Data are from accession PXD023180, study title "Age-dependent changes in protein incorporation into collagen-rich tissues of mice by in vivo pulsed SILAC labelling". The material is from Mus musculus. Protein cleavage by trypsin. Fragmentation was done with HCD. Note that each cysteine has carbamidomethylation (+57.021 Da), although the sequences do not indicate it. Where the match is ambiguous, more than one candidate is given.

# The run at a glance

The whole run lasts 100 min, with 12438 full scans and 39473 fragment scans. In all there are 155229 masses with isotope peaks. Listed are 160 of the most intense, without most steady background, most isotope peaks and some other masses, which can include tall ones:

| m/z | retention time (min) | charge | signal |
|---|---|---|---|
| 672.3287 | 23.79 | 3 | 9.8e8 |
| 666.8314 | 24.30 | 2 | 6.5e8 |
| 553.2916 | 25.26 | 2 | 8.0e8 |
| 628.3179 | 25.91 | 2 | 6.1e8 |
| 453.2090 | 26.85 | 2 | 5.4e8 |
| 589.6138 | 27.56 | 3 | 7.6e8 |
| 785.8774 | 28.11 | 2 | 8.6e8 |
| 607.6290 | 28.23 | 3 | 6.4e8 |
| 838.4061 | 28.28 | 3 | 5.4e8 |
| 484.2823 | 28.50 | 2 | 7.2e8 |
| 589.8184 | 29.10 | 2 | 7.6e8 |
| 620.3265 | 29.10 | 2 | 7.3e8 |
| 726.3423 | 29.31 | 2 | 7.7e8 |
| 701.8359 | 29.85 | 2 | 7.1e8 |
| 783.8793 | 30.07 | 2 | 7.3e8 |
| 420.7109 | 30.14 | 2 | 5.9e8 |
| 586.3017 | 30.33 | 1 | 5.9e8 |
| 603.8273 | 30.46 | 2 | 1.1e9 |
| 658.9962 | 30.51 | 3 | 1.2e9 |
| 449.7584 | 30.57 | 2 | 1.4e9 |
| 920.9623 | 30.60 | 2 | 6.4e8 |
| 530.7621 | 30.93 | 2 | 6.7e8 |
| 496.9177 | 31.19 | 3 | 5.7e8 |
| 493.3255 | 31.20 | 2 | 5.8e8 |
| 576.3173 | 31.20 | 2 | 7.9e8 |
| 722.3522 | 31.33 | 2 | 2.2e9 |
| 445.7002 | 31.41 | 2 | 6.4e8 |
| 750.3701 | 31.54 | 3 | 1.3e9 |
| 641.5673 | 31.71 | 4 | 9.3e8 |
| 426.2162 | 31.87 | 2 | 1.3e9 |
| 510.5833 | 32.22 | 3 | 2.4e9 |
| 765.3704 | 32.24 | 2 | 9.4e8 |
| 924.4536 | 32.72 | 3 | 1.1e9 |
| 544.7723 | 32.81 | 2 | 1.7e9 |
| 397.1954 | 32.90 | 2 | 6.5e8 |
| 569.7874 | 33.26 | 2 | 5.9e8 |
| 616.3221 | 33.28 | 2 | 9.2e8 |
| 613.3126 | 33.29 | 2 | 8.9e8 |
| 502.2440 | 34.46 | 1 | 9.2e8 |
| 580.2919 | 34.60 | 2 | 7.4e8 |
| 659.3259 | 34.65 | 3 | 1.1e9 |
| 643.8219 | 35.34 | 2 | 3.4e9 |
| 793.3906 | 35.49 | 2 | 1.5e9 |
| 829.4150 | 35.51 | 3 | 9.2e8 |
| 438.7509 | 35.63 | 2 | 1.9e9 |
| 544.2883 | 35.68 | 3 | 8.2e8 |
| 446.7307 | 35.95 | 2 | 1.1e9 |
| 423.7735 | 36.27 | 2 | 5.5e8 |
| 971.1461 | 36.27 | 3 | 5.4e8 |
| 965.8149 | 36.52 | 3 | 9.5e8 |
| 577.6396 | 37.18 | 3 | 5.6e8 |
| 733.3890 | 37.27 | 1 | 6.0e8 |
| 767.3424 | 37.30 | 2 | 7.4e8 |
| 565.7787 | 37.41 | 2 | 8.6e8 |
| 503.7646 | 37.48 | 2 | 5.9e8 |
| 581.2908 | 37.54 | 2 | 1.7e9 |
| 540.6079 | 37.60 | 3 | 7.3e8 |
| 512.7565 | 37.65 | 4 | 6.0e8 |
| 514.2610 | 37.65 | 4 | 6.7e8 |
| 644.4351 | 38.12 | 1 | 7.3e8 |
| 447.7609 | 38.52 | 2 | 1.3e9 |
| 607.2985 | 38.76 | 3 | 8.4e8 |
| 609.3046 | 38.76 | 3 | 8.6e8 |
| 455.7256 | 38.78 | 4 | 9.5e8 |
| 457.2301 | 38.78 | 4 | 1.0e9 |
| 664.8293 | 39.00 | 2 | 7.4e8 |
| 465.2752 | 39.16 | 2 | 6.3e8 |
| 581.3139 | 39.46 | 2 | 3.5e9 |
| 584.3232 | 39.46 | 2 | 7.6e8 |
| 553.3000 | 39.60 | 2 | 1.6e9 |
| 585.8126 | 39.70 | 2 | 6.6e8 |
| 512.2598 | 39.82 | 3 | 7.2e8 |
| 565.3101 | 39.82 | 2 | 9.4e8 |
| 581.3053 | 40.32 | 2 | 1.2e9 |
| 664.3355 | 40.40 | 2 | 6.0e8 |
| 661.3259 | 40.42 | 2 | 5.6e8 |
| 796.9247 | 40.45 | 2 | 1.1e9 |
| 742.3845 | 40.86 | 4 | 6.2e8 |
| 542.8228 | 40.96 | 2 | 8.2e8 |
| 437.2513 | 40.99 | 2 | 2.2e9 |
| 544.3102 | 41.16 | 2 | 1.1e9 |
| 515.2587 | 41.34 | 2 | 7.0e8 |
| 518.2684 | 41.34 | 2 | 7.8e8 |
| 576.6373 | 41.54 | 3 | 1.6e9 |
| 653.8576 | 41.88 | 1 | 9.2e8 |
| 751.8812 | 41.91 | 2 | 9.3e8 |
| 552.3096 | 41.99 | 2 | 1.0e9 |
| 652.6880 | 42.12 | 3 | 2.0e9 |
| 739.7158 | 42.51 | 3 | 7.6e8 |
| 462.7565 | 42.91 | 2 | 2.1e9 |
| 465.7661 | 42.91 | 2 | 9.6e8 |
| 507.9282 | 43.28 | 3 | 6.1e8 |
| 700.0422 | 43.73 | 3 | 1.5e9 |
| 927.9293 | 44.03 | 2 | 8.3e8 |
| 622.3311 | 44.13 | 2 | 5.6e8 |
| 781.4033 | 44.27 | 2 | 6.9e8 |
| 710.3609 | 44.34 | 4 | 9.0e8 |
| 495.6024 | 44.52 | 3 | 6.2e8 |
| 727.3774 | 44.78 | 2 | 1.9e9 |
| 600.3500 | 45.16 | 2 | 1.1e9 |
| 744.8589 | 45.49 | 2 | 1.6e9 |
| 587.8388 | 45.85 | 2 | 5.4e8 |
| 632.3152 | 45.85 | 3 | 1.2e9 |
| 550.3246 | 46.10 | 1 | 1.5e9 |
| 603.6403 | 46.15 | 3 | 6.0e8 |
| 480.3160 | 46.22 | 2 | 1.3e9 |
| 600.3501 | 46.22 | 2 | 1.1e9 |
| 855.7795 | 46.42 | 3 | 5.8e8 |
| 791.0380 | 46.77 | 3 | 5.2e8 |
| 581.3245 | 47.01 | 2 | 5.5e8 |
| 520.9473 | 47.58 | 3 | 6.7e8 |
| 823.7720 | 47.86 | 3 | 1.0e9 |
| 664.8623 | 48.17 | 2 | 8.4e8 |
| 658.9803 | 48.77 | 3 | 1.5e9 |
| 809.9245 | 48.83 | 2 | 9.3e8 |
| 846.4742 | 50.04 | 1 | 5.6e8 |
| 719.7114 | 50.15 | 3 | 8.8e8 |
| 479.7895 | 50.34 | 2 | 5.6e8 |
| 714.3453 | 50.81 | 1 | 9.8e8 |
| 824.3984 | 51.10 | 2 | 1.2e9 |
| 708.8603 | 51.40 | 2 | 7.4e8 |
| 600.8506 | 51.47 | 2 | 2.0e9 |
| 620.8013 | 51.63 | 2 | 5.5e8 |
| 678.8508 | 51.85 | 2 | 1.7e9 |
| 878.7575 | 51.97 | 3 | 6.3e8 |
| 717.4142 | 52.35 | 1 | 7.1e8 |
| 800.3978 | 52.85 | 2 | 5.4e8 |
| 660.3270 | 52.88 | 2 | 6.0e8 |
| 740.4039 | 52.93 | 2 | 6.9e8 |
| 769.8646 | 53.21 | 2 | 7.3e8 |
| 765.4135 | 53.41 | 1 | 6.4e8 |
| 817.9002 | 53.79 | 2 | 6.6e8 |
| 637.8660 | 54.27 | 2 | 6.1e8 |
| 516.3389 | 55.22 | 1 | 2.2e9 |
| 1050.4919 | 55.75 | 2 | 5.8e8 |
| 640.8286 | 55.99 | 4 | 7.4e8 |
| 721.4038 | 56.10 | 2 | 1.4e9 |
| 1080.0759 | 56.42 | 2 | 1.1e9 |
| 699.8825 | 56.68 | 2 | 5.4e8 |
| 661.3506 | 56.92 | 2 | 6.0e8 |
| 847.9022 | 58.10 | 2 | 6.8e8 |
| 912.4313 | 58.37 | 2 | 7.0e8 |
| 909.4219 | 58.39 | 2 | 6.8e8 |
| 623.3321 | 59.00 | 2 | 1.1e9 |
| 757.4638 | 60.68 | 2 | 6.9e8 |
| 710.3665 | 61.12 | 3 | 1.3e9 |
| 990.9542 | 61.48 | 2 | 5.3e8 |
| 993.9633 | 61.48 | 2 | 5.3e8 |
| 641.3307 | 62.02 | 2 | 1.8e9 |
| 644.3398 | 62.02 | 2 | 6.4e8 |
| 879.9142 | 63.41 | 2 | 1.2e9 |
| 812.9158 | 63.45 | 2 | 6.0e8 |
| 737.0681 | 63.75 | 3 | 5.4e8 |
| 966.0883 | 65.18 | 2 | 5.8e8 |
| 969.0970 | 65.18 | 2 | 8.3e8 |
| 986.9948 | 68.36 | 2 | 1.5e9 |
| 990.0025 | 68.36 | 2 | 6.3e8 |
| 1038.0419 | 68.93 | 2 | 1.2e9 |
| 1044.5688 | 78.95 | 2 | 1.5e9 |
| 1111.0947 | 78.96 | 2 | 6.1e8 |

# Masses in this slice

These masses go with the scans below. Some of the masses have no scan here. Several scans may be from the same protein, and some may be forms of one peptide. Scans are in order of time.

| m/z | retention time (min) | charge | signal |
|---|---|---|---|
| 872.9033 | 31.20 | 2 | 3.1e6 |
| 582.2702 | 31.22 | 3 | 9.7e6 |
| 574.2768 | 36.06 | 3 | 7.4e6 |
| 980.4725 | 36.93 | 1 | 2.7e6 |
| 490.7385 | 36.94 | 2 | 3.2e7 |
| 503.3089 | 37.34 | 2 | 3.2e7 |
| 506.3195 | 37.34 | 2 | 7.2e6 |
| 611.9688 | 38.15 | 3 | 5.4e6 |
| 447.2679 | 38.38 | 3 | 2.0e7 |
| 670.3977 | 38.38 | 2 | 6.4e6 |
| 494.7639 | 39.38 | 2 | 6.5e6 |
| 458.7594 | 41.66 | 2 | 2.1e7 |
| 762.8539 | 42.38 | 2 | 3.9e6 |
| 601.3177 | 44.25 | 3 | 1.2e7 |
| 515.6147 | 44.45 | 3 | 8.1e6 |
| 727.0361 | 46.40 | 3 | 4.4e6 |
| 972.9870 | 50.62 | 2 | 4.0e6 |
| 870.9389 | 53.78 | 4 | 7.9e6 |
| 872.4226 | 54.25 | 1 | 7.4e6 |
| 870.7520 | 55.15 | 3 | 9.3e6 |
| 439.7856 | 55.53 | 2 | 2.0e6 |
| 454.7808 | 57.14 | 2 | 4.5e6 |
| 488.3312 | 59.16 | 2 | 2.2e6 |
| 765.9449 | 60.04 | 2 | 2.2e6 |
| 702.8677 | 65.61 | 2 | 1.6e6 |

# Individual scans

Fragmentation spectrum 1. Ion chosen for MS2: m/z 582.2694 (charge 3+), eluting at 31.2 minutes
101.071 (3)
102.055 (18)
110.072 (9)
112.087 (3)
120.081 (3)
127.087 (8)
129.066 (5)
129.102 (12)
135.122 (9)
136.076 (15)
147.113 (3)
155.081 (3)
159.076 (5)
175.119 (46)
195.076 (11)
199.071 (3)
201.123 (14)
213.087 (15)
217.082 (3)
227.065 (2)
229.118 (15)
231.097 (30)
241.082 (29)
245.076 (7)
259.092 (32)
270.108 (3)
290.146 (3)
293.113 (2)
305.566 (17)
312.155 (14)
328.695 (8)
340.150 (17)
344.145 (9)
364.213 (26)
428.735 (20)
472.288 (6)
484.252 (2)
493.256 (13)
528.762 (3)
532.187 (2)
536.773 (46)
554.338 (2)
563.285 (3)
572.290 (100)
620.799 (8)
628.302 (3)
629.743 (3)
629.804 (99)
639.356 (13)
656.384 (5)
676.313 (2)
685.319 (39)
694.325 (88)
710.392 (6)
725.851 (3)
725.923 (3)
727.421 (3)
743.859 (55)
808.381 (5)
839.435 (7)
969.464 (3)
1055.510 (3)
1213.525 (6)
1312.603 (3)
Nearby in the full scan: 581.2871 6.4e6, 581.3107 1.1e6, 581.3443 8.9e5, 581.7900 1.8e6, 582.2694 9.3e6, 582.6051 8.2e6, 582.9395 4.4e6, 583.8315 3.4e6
Match: EEVEDASEEAPLRDR (0.99)
Source protein: a variant or close relative of Sarcalumenin (Srl, Q7TQ48)
Fragment assignments:
102.055 → a1
112.087 → immonium R-NH3
159.076 → int. AS
175.119 → y1
199.071 → int. SE-H2O
201.123 → int. EV-CO
217.082 → int. SE
227.065 → int. ED-H2O
229.118 → int. EV
231.097 → a2
241.082 → b2-H2O
245.076 → int. ED
259.092 → b2
290.146 → y2
328.695 → y5^2
340.150 → b3-H2O
344.145 → int. VED
364.213 → y6^2
428.735 → y7^2
484.252 → y8-H2O^2
493.256 → y8^2
536.773 → y9^2
563.285 → y10-H2O^2
572.290 → y10^2
620.799 → y11-H2O^2
629.804 → y11^2
639.356 → y5-NH3
656.384 → y5
685.319 → y12-H2O^2
694.325 → y12^2
710.392 → y6-NH3
727.421 → y6
743.859 → y13^2
808.381 → y14^2
839.435 → y7-NH3
1055.510 → y9-NH3

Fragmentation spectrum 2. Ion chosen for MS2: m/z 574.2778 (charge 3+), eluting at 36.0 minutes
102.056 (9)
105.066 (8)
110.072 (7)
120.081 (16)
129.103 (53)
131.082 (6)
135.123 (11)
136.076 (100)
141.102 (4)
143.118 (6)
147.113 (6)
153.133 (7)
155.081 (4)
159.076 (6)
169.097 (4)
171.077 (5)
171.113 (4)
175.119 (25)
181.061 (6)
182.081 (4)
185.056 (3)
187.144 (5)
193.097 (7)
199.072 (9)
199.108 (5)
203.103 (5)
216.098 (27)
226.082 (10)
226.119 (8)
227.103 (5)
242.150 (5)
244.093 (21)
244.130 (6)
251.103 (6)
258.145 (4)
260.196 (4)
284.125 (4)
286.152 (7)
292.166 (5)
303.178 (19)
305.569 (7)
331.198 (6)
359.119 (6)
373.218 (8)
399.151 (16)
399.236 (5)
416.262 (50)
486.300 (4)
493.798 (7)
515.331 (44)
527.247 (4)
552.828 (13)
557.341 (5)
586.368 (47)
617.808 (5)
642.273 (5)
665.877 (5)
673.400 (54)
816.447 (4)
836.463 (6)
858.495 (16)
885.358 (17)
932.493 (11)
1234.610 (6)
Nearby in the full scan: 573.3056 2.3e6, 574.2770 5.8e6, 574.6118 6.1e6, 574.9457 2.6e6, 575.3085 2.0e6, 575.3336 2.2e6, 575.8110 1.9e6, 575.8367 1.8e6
Match: NEDKPADDYSAVLQR (0.99)
Source protein: Sarcalumenin (Srl, Q7TQ48)
Fragment assignments:
102.056 → immonium E
131.082 → int. SA-CO
136.076 → immonium Y
141.102 → int. PA-CO
143.118 → int. AV-CO
159.076 → int. SA
169.097 → int. PA
171.113 → int. AV
175.119 → y1
216.098 → a2
226.082 → b2-H2O
242.150 → int. LQ
244.093 → b2
244.130 → int. DK
251.103 → int. YS
258.145 → int. SAV
284.125 → b5-NH3^2
286.152 → y2-NH3
303.178 → y2
359.119 → b3
399.151 → int. PADD
399.236 → y3-NH3
416.262 → y3
515.331 → y4
586.368 → y5
617.808 → y11^2
673.400 → y6
836.463 → y7
885.358 → b8
1234.610 → y11

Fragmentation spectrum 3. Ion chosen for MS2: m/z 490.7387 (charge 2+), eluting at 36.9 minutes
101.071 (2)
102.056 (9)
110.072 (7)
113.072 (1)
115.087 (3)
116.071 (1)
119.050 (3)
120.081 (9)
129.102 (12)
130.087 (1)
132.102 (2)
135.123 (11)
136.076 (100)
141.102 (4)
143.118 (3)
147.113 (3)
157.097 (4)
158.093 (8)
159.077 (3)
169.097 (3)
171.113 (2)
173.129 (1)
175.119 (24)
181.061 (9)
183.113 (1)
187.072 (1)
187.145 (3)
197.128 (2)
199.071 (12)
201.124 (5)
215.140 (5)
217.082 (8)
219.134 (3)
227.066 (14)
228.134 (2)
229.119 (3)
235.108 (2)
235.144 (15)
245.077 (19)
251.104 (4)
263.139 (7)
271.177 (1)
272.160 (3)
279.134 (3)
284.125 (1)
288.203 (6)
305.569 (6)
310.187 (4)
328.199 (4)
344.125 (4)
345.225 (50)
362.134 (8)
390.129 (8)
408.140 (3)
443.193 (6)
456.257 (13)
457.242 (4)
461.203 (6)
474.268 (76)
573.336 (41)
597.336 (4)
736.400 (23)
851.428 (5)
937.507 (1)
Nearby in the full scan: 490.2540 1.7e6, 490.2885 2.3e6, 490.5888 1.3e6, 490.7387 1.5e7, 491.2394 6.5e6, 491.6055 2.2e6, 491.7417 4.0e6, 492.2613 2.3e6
Match: EDYVEGLR (0.99)
Source protein: Myosin light polypeptide 6 (Myl6, Q60605)
Fragment assignments:
102.056 → a1
136.076 → immonium Y
143.118 → int. GL-CO
158.093 → y1-NH3
159.077 → int. EG-CO
171.113 → int. GL
175.119 → y1
187.072 → int. EG
201.124 → int. VE-CO
217.082 → a2
227.066 → b2-H2O
229.119 → int. VE
235.144 → int. YV-CO
245.077 → b2
263.139 → int. YV
271.177 → y2-NH3
288.203 → y2
328.199 → y3-NH3
345.225 → y3
390.129 → b3-H2O
408.140 → b3
456.257 → y4-H2O
457.242 → y4-NH3
474.268 → y4
573.336 → y5
736.400 → y6
851.428 → y7

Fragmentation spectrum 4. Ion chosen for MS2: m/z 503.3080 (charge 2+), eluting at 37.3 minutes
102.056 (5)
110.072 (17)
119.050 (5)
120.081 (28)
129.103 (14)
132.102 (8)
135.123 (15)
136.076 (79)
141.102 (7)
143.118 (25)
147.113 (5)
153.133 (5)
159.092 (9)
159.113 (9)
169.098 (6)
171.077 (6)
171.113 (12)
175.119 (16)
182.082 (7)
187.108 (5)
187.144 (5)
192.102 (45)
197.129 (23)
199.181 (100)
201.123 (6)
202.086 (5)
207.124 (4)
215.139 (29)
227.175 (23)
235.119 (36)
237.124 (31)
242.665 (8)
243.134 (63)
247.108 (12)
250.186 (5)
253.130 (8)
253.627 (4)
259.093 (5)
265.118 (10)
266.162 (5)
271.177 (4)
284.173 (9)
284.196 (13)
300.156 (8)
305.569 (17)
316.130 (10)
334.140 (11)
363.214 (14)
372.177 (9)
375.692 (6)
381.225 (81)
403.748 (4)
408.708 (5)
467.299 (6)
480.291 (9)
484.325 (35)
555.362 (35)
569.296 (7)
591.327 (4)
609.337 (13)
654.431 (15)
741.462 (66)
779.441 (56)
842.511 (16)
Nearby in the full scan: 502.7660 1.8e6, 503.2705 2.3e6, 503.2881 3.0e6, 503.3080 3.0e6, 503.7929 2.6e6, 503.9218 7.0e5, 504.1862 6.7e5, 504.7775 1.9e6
Match: LIGIEVPHK (0.99)
Source protein: Sarcalumenin (Srl, Q7TQ48)
Fragment assignments:
102.056 → immonium E
110.072 → immonium H
129.103 → y1-H2O
147.113 → y1
199.181 → a2
227.175 → b2
266.162 → y2-H2O
284.173 → y2
284.196 → b3
300.156 → int. GIE
363.214 → y3-H2O
381.225 → y3
480.291 → y4
591.327 → y5-H2O
609.337 → y5
779.441 → y7

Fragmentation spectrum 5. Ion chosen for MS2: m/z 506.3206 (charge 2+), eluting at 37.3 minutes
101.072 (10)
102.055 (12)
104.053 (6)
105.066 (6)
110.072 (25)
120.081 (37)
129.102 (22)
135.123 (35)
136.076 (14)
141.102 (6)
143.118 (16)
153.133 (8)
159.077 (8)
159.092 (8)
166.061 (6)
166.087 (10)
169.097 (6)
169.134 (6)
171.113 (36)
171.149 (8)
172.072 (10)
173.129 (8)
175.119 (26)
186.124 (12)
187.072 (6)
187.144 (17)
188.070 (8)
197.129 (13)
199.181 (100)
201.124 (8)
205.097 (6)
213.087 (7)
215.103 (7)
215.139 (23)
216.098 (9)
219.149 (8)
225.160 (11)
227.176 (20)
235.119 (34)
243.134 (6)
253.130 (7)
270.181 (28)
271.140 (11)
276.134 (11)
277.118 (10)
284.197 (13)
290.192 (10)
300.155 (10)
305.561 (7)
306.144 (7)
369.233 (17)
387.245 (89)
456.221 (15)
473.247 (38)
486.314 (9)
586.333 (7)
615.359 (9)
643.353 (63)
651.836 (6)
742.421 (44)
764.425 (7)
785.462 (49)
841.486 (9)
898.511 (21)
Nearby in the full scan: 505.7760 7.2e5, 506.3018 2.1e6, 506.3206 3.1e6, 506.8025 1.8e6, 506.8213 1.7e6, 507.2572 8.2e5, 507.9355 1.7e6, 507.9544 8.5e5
Relative to scan 4, the neutral mass is about 6.03 Da heavier. Shared peaks include scan 4's b2 and b3. Shifted by that mass: scan 4's y1 to 153.133, y2 to 290.192, y3 to 387.245, y4 to 486.314, y5 to 615.359.
Match: LIGIEVPHK[Label:13C(6)] (0.99)
Source protein: Sarcalumenin (Srl, Q7TQ48)
Fragment assignments:
102.055 → immonium E
110.072 → immonium H
135.123 → y1-H2O
153.133 → y1
199.181 → a2
227.176 → b2
284.197 → b3
290.192 → y2
300.155 → int. GIE
369.233 → y3-H2O
387.245 → y3
486.314 → y4
615.359 → y5
785.462 → y7
841.486 → b8-H2O

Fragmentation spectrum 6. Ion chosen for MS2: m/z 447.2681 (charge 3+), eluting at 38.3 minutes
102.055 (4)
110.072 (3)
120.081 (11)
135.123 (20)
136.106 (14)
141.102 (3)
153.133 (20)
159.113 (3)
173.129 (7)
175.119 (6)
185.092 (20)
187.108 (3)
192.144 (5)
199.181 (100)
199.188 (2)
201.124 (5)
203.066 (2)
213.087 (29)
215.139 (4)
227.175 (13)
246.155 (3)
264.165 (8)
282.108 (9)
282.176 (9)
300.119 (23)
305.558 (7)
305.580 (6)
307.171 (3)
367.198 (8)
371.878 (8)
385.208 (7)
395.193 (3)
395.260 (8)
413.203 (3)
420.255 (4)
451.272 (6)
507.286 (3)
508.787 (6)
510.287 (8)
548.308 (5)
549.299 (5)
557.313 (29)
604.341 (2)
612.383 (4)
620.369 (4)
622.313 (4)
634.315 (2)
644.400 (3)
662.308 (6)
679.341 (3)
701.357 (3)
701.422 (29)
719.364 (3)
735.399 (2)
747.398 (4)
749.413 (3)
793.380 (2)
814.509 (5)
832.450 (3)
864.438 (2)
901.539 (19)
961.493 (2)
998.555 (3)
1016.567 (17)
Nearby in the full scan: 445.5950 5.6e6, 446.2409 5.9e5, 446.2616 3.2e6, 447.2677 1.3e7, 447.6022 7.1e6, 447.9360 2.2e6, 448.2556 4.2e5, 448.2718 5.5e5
Match: LIPDSIGK[Label:13C(6)]DIEK[Label:13C(6)] (0.99)
Source protein: Small ribosomal subunit protein eS1 (Rps3a, P97351)
Fragment assignments:
102.055 → immonium E
135.123 → y1-H2O
136.106 → y1-NH3
153.133 → y1
173.129 → int. SI-CO
185.092 → int. PD-CO
192.144 → int. GK[Label:13C(6)]
199.181 → a2
201.124 → int. SI
203.066 → int. DS
213.087 → int. PD
227.175 → b2
264.165 → y2-H2O
282.108 → int. PDS-H2O
282.176 → y2
300.119 → int. PDS
307.171 → int. GK[Label:13C(6)]D
371.878 → y10^3
395.260 → y3
413.203 → int. IPDS
420.255 → int. IGK[Label:13C(6)]D
451.272 → y8^2
508.787 → y9^2
510.287 → y4
548.308 → y10-H2O^2
557.313 → y10^2
604.341 → int. PDSIGK[Label:13C(6)]
644.400 → y5
701.422 → y6
814.509 → y7
901.539 → y8
998.555 → y9-H2O
1016.567 → y9

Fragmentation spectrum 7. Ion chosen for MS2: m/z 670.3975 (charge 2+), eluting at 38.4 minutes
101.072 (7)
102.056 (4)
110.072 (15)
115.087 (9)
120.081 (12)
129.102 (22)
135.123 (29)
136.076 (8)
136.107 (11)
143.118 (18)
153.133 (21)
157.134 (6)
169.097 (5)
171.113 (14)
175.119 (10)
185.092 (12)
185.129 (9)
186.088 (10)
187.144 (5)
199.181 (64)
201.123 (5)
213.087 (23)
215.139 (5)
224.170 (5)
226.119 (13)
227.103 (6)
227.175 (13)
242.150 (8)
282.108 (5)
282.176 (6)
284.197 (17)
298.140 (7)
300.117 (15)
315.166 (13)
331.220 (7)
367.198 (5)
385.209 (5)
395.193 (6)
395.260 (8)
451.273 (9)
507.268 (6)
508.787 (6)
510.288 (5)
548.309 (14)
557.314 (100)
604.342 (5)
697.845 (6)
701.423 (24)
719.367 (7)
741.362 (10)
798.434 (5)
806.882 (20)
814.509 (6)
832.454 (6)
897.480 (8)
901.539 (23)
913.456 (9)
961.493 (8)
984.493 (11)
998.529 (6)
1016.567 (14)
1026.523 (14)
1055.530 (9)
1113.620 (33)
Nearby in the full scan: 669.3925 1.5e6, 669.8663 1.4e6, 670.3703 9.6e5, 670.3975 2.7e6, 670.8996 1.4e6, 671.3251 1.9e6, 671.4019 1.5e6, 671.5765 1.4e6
The same neutral mass as scan 6, at another charge and at about the same time. The peaks in common include scan 6's y4, y6, y7, y8, y8^2, y9, y9^2 and y10^2.
Match: LIPDSIGK[Label:13C(6)]DIEK[Label:13C(6)] (0.99)
Source protein: Small ribosomal subunit protein eS1 (Rps3a, P97351)
Fragment assignments:
102.056 → immonium E
135.123 → y1-H2O
136.107 → y1-NH3
143.118 → int. IG-CO
153.133 → y1
171.113 → int. IG
185.092 → int. PD-CO
199.181 → a2
201.123 → int. SI
213.087 → int. PD
227.175 → b2
282.108 → int. PDS-H2O
282.176 → y2
300.117 → int. PDS
395.260 → y3
451.273 → y8^2
508.787 → y9^2
510.288 → y4
548.309 → y10-H2O^2
557.314 → y10^2
604.342 → int. PDSIGK[Label:13C(6)]
701.423 → y6
814.509 → y7
901.539 → y8
1016.567 → y9
1113.620 → y10

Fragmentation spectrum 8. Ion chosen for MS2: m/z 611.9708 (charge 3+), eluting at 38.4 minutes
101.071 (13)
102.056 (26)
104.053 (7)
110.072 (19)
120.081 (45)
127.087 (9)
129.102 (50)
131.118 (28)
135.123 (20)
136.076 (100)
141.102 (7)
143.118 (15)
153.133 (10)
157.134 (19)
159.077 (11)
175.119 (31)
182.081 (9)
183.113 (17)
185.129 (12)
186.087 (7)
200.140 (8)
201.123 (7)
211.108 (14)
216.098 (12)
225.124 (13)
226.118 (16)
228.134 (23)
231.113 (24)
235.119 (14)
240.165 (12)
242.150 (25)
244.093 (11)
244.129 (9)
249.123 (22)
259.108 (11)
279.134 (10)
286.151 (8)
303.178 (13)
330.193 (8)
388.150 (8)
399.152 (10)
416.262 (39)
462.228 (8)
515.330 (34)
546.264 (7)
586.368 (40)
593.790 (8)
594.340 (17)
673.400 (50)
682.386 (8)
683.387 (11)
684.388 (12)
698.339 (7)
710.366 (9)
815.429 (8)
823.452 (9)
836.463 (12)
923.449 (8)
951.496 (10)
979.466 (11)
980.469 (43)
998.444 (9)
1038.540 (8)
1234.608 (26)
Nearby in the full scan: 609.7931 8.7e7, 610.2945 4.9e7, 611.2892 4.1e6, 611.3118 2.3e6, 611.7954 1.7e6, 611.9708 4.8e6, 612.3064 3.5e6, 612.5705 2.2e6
Against scan 2, the neutral mass is about 113.08 Da heavier. The peaks in common include that scan's y1, y2, y3, y4, y5, y6, y7 and y11. Shifted by that mass: scan 2's b8 to 998.444 (b9 here).
Match: LNEDKPADDYSAVLQR (0.99)
Source protein: Sarcalumenin (Srl, Q7TQ48)
Fragment assignments:
101.071 → immonium Q
102.056 → immonium E
136.076 → immonium Y
175.119 → y1
200.140 → a2
211.108 → b2-NH3
228.134 → b2
286.151 → y2-NH3
303.178 → y2
399.152 → int. PADD
416.262 → y3
515.330 → y4
586.368 → y5
673.400 → y6
836.463 → y7
951.496 → y8
998.444 → b9
1234.608 → y11

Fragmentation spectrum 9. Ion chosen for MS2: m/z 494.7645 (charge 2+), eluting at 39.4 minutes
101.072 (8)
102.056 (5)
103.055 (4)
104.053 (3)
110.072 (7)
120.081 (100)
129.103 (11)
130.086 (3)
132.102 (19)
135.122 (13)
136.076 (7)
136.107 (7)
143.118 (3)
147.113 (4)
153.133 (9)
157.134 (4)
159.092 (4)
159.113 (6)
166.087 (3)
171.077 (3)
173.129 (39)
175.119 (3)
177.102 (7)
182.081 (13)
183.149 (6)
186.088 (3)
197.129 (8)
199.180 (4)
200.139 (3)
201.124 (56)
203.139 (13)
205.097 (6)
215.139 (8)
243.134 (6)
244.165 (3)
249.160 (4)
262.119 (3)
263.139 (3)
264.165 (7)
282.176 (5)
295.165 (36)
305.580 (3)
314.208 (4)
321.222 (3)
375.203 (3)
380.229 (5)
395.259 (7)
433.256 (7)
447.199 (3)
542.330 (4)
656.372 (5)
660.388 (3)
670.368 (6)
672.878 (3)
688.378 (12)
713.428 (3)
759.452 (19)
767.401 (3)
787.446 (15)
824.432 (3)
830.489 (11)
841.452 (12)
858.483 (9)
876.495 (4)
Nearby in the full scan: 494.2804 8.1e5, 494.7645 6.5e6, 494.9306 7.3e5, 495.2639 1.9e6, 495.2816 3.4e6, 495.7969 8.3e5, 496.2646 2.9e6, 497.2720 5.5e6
Match: FGQNFLEK[Label:13C(6)] (0.98)
Source protein: Sarcalumenin (Srl, Q7TQ48)
Fragment assignments:
101.072 → immonium Q
102.056 → immonium E
120.081 → immonium F
135.122 → y1-H2O
136.107 → y1-NH3
153.133 → y1
177.102 → a2
205.097 → b2
264.165 → y2-H2O
282.176 → y2
375.203 → int. NFL
395.259 → y3
447.199 → b4
542.330 → y4
656.372 → y5
767.401 → y6-NH3
824.432 → y7-NH3
841.452 → y7

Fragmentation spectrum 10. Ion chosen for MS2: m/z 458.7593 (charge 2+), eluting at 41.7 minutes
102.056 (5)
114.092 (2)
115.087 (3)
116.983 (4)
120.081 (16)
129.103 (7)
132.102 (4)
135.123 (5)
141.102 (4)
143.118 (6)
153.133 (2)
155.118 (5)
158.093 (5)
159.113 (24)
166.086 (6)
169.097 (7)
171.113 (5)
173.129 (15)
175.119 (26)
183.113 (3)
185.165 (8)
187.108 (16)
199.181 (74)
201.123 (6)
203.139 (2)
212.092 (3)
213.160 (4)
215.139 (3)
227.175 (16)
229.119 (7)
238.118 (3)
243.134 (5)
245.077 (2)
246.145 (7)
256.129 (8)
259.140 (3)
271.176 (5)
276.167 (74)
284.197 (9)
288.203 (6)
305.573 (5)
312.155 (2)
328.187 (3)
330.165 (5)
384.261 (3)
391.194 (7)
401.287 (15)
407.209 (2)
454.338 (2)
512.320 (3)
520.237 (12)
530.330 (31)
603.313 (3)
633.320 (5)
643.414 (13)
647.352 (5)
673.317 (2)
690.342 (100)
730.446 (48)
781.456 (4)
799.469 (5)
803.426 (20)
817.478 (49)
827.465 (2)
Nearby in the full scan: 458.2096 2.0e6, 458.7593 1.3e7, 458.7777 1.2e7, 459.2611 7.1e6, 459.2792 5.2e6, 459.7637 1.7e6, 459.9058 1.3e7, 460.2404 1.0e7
Match: LLGLEDTR (0.99)
Source protein: Sarcalumenin (Srl, Q7TQ48)
Fragment assignments:
102.056 → immonium E
143.118 → int. LG-CO
158.093 → y1-NH3
171.113 → int. LG
175.119 → y1
199.181 → a2
215.139 → int. LE-CO
227.175 → b2
243.134 → int. LE
245.077 → int. ED
259.140 → y2-NH3
276.167 → y2
284.197 → b3
391.194 → y3
520.237 → y4
633.320 → y5
673.317 → y6-NH3
690.342 → y6
803.426 → y7

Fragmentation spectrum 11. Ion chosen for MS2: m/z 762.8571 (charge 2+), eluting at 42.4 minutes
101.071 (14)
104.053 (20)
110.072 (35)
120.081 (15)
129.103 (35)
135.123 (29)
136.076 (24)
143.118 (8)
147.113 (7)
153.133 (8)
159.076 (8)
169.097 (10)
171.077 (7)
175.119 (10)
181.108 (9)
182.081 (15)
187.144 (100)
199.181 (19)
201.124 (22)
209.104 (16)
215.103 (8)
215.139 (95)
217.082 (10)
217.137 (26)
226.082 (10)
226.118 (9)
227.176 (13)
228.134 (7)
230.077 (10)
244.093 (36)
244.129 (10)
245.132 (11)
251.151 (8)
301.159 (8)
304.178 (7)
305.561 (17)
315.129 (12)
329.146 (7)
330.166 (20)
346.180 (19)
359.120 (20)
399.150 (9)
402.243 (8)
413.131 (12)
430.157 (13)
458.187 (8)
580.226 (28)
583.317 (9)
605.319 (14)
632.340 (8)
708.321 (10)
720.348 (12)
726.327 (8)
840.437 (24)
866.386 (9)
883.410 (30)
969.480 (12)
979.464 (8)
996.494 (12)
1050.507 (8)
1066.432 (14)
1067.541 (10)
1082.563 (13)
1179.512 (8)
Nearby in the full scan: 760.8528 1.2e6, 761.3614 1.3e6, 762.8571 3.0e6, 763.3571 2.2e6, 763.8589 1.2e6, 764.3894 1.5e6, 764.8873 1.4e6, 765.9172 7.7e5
Match: TLMLNEDKPADDY (0.90)
Source protein: Sarcalumenin (Srl, Q7TQ48)
Fragment assignments:
104.053 → immonium M
136.076 → immonium Y
182.081 → y1
187.144 → a2
215.139 → b2
346.180 → b3
359.120 → int. NED
399.150 → int. PADD
580.226 → y5
708.321 → y6
1066.432 → y9
1179.512 → y10

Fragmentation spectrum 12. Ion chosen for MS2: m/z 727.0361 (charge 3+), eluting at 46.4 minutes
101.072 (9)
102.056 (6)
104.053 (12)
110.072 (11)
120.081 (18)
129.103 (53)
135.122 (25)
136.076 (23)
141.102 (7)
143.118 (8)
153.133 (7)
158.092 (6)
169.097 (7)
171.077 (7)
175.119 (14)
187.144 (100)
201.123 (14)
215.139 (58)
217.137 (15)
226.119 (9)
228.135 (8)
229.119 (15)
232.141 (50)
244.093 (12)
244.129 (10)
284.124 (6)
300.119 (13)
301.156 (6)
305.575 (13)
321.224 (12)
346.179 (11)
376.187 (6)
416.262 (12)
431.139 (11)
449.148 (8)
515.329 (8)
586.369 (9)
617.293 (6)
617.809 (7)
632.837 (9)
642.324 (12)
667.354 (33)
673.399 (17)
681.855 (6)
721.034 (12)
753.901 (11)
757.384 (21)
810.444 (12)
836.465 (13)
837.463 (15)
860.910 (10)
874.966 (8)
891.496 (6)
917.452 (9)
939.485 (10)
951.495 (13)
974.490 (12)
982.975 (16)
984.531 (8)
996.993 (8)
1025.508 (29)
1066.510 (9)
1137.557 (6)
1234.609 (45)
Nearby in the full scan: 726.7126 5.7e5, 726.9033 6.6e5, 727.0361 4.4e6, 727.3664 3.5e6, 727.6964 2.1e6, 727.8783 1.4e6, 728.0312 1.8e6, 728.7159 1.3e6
Relative to scan 8, the neutral mass is about 345.20 Da heavier. Recurring here: that scan's y1, y3, y4, y5, y6, y7, y8 and y11.
Match: TLMLNEDKPADDYSAVLQR (0.90)
Source protein: Sarcalumenin (Srl, Q7TQ48)
Fragment assignments:
101.072 → immonium Q
102.056 → immonium E
104.053 → immonium M
136.076 → immonium Y
141.102 → int. PA-CO
158.092 → y1-NH3
169.097 → int. PA
175.119 → y1
187.144 → a2
215.139 → b2
228.135 → int. LN
244.093 → int. NE
244.129 → int. DK
284.124 → int. PAD
346.179 → b3
416.262 → y3
515.329 → y4
586.369 → y5
617.809 → y11^2
673.399 → y6
681.855 → y12^2
836.465 → y7
860.910 → y15^2
917.452 → y16^2
951.495 → y8
982.975 → y17^2
1025.508 → b9-NH3
1066.510 → y9
1137.557 → y10
1234.609 → y11

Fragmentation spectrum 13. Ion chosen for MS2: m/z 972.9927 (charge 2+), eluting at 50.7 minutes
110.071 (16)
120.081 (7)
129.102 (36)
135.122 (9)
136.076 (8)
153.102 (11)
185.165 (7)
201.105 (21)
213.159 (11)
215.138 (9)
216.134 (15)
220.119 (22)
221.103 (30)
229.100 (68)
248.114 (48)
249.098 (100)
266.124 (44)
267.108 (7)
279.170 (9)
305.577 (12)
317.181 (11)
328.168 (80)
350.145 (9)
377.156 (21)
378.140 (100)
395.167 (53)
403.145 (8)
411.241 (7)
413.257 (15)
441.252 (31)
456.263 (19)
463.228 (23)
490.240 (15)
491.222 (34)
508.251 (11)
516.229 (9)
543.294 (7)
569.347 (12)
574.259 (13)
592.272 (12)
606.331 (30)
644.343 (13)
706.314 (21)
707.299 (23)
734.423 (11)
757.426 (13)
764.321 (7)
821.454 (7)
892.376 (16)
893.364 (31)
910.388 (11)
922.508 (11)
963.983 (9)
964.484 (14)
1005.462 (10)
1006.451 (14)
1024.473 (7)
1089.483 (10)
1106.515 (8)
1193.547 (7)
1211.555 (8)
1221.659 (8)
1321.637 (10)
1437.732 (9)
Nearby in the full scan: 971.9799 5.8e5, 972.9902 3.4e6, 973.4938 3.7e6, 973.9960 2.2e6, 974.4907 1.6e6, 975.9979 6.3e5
Match: QHEITDGEITSKPMVLF (0.99)
Source protein: Sarcalumenin (Srl, Q7TQ48)
Fragment assignments:
110.071 → immonium H
120.081 → immonium F
185.165 → int. VL-CO
201.105 → int. PM-CO
213.159 → int. VL
215.138 → int. IT
216.134 → int. SK
229.100 → int. PM
248.114 → b2-H2O
249.098 → b2-NH3
266.124 → b2
267.108 → int. HE
279.170 → y2
317.181 → int. TSK
328.168 → int. PMV
377.156 → b3-H2O
378.140 → b3-NH3
395.167 → b3
403.145 → int. TDGE
441.252 → int. PMVL
456.263 → int. KPMV
490.240 → b4-H2O
491.222 → b4-NH3
508.251 → b4
592.272 → b5-NH3
606.331 → y5
706.314 → b6-H2O
707.299 → b6-NH3
734.423 → y6
764.321 → b7-NH3
821.454 → y7
892.376 → b8-H2O
893.364 → b8-NH3
910.388 → b8
922.508 → y8
963.983 → p-H2O^2
964.484 → p-NH3^2
1005.462 → b9-H2O
1006.451 → b9-NH3
1106.515 → b10-H2O
1193.547 → b11-H2O
1211.555 → b11
1221.659 → y11
1321.637 → b12-H2O
1437.732 → y13

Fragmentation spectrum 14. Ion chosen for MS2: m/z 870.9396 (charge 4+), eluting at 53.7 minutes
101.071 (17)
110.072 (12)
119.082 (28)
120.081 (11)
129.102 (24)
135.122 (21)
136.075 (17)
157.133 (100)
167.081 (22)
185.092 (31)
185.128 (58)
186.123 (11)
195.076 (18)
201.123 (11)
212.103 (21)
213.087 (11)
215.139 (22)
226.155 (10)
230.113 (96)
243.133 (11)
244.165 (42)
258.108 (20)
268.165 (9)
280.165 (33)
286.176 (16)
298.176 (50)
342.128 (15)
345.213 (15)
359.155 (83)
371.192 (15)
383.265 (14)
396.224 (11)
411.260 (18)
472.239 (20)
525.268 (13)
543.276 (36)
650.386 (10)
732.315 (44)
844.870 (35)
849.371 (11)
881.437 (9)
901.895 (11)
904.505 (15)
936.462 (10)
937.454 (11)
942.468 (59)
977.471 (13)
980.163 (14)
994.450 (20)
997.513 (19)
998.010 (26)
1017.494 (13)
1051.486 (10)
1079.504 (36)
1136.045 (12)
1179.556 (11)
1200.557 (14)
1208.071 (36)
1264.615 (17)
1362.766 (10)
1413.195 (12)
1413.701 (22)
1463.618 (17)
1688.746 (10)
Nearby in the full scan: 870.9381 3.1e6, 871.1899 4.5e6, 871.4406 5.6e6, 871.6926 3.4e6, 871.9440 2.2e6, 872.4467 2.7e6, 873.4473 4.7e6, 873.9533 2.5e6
Match: AITQELPSLLGSIGLGKNPGAPNCDKTGCGETPK (0.99)
Source protein: Sarcalumenin (Srl, Q7TQ48)
Fragment assignments:
101.071 → immonium Q
129.102 → y1-H2O
157.133 → a2
167.081 → int. PS-H2O
185.092 → int. PS
185.128 → b2
186.123 → int. GK
201.123 → int. SL
212.103 → int. NP
215.139 → int. IT
226.155 → y2-H2O
230.113 → int. TQ
243.133 → int. EL
244.165 → y2
258.108 → int. QE
268.165 → b3-H2O
280.165 → int. LPS-H2O
286.176 → b3
298.176 → int. LPS
345.213 → y3
359.155 → int. TQE
371.192 → int. QEL
396.224 → b4-H2O
411.260 → int. LPSL
472.239 → int. ITQE
525.268 → b5-H2O
543.276 → b5
732.315 → y13^2
844.870 → y16^2
849.371 → y8
901.895 → y17^2
942.468 → y28^3
977.471 → y9
980.163 → y29^3
994.450 → y19^2
1079.504 → y21^2
1136.045 → y22^2
1179.556 → y23^2
1208.071 → y24^2
1264.615 → y25^2
1362.766 → b14-H2O
1413.195 → y28^2
1413.701 → y28^2 iso1
1463.618 → y13
1688.746 → y16

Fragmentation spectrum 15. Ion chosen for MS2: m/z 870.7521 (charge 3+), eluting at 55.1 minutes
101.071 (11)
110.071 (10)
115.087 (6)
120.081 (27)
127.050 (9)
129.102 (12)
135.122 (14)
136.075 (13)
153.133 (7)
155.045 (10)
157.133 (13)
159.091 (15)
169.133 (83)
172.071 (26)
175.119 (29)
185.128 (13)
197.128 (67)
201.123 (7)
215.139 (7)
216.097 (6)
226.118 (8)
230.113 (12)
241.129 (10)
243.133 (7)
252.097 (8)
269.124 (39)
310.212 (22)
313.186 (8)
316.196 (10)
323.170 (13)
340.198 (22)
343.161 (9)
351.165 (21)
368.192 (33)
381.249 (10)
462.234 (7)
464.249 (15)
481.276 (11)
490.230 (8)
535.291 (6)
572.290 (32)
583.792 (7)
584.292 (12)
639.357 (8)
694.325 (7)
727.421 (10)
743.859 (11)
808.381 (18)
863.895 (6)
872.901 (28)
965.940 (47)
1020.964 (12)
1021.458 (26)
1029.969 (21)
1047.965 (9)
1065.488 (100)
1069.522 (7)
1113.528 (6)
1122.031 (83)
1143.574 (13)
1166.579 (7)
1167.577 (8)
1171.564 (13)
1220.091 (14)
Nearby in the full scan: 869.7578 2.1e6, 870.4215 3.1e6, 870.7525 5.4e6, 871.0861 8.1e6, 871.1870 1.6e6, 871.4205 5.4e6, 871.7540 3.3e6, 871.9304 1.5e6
Against scan 1, this peptide measures about 865.45 Da heavier. The peaks in common include scan 1's y1, y6, y10^2, y12^2, y13^2 and y14^2.
Match: GNPVIAQWEEVEDASEEAPLRDR (0.99)
Source protein: a variant or close relative of Sarcalumenin (Srl, Q7TQ48)
Fragment assignments:
101.071 → immonium Q
155.045 → b2-NH3
157.133 → int. IA-CO
159.091 → immonium W
169.133 → int. PV-CO
172.071 → b2
175.119 → y1
185.128 → int. IA
197.128 → int. PV
241.129 → a3
252.097 → b3-NH3
269.124 → b3
310.212 → int. PVI
313.186 → int. IAQ
340.198 → a4
351.165 → b4-NH3
368.192 → b4
381.249 → int. PVIA
464.249 → b5-NH3
481.276 → b5
535.291 → b6-NH3
572.290 → y10^2
639.357 → y5-NH3
694.325 → y12^2
727.421 → y6
743.859 → y13^2
808.381 → y14^2
863.895 → y15-H2O^2
872.901 → y15^2
965.940 → y16^2
1020.964 → y17-H2O^2
1021.458 → y17-NH3^2
1029.969 → y17^2
1065.488 → y18^2
1122.031 → y19^2
1143.574 → y10
1171.564 → y20^2
1220.091 → y21^2

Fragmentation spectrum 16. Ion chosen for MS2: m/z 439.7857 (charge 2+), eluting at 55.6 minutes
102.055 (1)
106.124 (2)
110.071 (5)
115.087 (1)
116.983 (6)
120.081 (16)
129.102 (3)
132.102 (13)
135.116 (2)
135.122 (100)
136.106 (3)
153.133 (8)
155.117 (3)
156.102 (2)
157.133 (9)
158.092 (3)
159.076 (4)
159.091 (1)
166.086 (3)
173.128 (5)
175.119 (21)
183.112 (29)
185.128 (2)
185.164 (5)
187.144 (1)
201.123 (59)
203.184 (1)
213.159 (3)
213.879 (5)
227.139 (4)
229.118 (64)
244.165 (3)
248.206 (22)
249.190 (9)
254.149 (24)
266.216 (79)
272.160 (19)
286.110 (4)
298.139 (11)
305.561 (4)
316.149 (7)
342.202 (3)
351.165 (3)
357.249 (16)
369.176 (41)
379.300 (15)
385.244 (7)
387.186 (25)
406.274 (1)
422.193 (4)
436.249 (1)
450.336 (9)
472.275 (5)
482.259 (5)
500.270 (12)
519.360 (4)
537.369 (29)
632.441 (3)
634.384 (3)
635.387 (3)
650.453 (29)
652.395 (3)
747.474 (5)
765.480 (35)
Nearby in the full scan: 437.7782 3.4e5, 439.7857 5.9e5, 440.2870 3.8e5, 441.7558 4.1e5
Match: LDASLIIK[Label:13C(6)] (0.95)
Source protein: Hyaluronan and proteoglycan link protein 2 (Hapln2, Q9ESM3)
Fragment assignments:
135.122 → y1-H2O
136.106 → y1-NH3
153.133 → y1
159.076 → int. AS
201.123 → a2
229.118 → b2
248.206 → y2-H2O
249.190 → y2-NH3
266.216 → y2
272.160 → a3
369.176 → b4-H2O
379.300 → y3
385.244 → int. ASLI
387.186 → b4
472.275 → a5
482.259 → b5-H2O
500.270 → b5
632.441 → y6-H2O
650.453 → y6
747.474 → y7-H2O
765.480 → y7

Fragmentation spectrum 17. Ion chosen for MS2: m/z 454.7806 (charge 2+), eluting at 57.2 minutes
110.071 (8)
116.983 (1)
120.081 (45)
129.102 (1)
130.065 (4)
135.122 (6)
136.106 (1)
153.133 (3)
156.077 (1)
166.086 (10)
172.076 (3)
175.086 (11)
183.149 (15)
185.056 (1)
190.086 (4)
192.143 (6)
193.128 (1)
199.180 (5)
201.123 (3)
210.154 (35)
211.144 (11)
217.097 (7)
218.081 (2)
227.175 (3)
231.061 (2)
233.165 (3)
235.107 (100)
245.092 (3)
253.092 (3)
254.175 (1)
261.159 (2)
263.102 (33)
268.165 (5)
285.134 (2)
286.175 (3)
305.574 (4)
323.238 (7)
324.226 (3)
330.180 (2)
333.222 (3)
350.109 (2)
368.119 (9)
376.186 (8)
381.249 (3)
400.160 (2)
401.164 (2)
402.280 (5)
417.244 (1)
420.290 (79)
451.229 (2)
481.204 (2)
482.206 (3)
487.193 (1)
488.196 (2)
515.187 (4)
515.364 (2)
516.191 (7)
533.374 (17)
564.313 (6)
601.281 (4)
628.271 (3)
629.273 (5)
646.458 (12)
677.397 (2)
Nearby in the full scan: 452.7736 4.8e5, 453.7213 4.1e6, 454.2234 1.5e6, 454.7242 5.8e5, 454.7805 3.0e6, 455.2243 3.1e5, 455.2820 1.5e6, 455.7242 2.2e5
Match: DFLIPIGK[Label:13C(6)] (0.99)
Source protein: Pyruvate dehydrogenase E1 component subunit beta, mitochondrial (Pdhb, Q9D051)
Fragment assignments:
120.081 → immonium F
135.122 → y1-H2O
136.106 → y1-NH3
153.133 → y1
183.149 → int. IP-CO
192.143 → y2-H2O
193.128 → y2-NH3
199.180 → int. LI-CO
210.154 → y2
211.144 → int. IP
227.175 → int. LI
233.165 → int. FL-CO
235.107 → a2
245.092 → b2-H2O
261.159 → int. FL
263.102 → b2
268.165 → int. PIG
323.238 → y3
324.226 → int. LIP
376.186 → b3
381.249 → int. IPIG
402.280 → y4-H2O
420.290 → y4
533.374 → y5
646.458 → y6

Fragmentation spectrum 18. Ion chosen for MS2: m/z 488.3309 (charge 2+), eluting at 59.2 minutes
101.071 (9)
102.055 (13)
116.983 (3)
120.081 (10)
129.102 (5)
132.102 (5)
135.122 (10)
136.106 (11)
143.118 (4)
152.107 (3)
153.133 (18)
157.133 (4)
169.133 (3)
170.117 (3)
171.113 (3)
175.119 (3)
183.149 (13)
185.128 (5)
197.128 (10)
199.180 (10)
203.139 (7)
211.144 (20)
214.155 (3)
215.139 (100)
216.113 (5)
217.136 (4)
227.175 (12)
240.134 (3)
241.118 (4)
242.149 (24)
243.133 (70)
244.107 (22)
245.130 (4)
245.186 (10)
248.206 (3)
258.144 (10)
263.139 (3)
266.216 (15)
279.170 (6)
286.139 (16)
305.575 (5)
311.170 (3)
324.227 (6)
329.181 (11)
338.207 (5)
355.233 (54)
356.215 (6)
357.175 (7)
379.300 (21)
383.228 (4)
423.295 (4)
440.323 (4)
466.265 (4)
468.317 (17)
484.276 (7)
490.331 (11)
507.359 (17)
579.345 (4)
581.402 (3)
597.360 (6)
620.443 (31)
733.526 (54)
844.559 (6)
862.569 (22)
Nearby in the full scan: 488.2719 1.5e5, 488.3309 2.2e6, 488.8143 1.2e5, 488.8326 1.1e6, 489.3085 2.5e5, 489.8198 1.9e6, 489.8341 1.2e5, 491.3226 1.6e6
Match: LEILQLLK[Label:13C(6)] (0.50); alternatively LEILQIIK[Label:13C(6)] (0.50)
Source protein: Signal recognition particle subunit SRP68 (Srp68, Q8BMA6) (or a close relative)
Fragment assignments for the first candidate:
101.071 → immonium Q
102.055 → immonium E
135.122 → y1-H2O
136.106 → y1-NH3
153.133 → y1
199.180 → int. IL-CO
214.155 → int. LQ-CO
215.139 → a2
227.175 → int. IL
242.149 → int. LQ
243.133 → b2
248.206 → y2-H2O
266.216 → y2
338.207 → b3-H2O
355.233 → int. ILQ
356.215 → b3
379.300 → y3
468.317 → int. ILQL
484.276 → int. EILQ
490.331 → y4-NH3
507.359 → y4
579.345 → b5-H2O
597.360 → b5
620.443 → y5
733.526 → y6
844.559 → y7-H2O
862.569 → y7

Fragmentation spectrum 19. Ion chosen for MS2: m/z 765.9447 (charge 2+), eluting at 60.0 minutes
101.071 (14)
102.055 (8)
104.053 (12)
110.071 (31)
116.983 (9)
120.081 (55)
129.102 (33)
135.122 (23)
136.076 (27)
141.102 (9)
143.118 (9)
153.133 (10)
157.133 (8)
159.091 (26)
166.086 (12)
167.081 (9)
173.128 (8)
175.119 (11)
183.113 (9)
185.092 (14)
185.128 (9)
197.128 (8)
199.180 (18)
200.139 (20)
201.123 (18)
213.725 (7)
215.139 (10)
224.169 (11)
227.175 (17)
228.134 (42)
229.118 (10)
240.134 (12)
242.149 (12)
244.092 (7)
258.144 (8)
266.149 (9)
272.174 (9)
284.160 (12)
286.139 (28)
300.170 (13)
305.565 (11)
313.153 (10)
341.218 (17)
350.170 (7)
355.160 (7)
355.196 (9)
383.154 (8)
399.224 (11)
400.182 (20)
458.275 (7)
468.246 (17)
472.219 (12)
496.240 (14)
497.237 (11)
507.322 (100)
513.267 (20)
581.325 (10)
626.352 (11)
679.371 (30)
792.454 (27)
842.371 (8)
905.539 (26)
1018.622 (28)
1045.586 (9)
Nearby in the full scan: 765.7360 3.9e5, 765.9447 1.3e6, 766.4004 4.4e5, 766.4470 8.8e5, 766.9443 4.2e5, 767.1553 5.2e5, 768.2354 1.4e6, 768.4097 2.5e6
Match: GDINILLIGDPSVAK[Label:13C(6)] (0.99)
Source protein: DNA replication licensing factor MCM3 (Mcm3, P25206)
Fragment assignments:
135.122 → y1-H2O
153.133 → y1
224.169 → y2
258.144 → a3
266.149 → int. PSV-H2O
284.160 → int. PSV
286.139 → b3
341.218 → int. INI
355.196 → int. PSVA
383.154 → b4-NH3
399.224 → int. LIGD
400.182 → b4
496.240 → b5-NH3
507.322 → y5
513.267 → b5
626.352 → b6
679.371 → y7
792.454 → y8
905.539 → y9
1018.622 → y10

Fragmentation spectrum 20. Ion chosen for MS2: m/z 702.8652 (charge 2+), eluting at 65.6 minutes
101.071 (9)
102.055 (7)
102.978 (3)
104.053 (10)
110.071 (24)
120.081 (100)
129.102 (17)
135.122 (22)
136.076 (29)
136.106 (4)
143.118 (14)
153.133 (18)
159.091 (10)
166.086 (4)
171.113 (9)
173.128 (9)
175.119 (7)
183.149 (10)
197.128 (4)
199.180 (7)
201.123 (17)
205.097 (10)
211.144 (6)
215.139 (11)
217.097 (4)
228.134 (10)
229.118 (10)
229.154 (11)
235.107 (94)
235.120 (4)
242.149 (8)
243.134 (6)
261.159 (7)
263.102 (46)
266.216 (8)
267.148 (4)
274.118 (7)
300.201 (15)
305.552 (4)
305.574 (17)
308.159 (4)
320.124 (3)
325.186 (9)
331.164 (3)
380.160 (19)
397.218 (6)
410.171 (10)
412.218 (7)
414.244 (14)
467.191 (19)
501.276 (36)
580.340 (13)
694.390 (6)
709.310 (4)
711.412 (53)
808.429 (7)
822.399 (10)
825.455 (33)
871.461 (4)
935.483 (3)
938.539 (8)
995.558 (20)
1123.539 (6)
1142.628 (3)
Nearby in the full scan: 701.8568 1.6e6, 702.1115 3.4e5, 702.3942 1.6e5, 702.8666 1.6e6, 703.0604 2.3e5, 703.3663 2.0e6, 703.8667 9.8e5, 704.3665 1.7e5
Match: DFFGINPISNFK[Label:13C(6)] (0.99)
Source protein: Sarcalumenin (Srl, Q7TQ48)
Fragment assignments:
120.081 → immonium F
135.122 → y1-H2O
136.106 → y1-NH3
143.118 → int. GI-CO
153.133 → y1
171.113 → int. GI
173.128 → int. IS-CO
183.149 → int. PI-CO
201.123 → int. IS
205.097 → int. FG
211.144 → int. PI
228.134 → int. IN
235.107 → a2
263.102 → b2
300.201 → y2
325.186 → int. INP
397.218 → y3-NH3
410.171 → b3
412.218 → int. NPIS
414.244 → y3
467.191 → b4
501.276 → y4
694.390 → y6-NH3
711.412 → y6
808.429 → y7-NH3
825.455 → y7
938.539 → y8
995.558 → y9
1142.628 → y10

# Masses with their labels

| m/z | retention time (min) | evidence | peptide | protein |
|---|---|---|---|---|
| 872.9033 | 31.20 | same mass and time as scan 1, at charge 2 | EEVEDASEEAPLRDR | a variant or close relative of Srl |
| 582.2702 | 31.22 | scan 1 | EEVEDASEEAPLRDR | a variant or close relative of Srl |
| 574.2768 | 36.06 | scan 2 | NEDKPADDYSAVLQR | Srl |
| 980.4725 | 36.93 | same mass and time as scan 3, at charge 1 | EDYVEGLR | Myl6 |
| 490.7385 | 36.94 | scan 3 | EDYVEGLR | Myl6 |
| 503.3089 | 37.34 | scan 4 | LIGIEVPHK | Srl |
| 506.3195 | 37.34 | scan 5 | LIGIEVPHK[Label:13C(6)] | Srl |
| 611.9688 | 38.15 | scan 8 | LNEDKPADDYSAVLQR | Srl |
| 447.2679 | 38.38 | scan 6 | LIPDSIGK[Label:13C(6)]DIEK[Label:13C(6)] | Rps3a |
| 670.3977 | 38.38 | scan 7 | LIPDSIGK[Label:13C(6)]DIEK[Label:13C(6)] | Rps3a |
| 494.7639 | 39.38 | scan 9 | FGQNFLEK[Label:13C(6)] | Srl |
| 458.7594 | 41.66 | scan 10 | LLGLEDTR | Srl |
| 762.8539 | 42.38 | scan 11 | TLMLNEDKPADDY | Srl |
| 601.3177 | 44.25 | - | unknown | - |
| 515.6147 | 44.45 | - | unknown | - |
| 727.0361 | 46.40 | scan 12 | TLMLNEDKPADDYSAVLQR | Srl |
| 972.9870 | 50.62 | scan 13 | QHEITDGEITSKPMVLF | Srl |
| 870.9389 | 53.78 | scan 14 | AITQELPSLLGSIGLGKNPGAPNCDKTGCGETPK | Srl |
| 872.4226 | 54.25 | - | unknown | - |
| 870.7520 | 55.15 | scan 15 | GNPVIAQWEEVEDASEEAPLRDR | a variant or close relative of Srl |
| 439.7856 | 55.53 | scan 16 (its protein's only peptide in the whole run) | LDASLIIK[Label:13C(6)] | Hapln2 (rests on one peptide) |
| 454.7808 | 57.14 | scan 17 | DFLIPIGK[Label:13C(6)] | Pdhb |
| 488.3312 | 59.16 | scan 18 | LEILQLLK[Label:13C(6)] (I or L uncertain) | Srp68 (or a close relative) |
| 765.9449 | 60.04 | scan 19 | GDINILLIGDPSVAK[Label:13C(6)] | Mcm3 |
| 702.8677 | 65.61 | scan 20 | DFFGINPISNFK[Label:13C(6)] | Srl |

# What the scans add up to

- Scans 1, 2, 4, 5, 8, 9, 10, 11, 12, 13, 14, 15 and 20: 12 peptides of Sarcalumenin (Srl, Q7TQ48) or of its close relatives.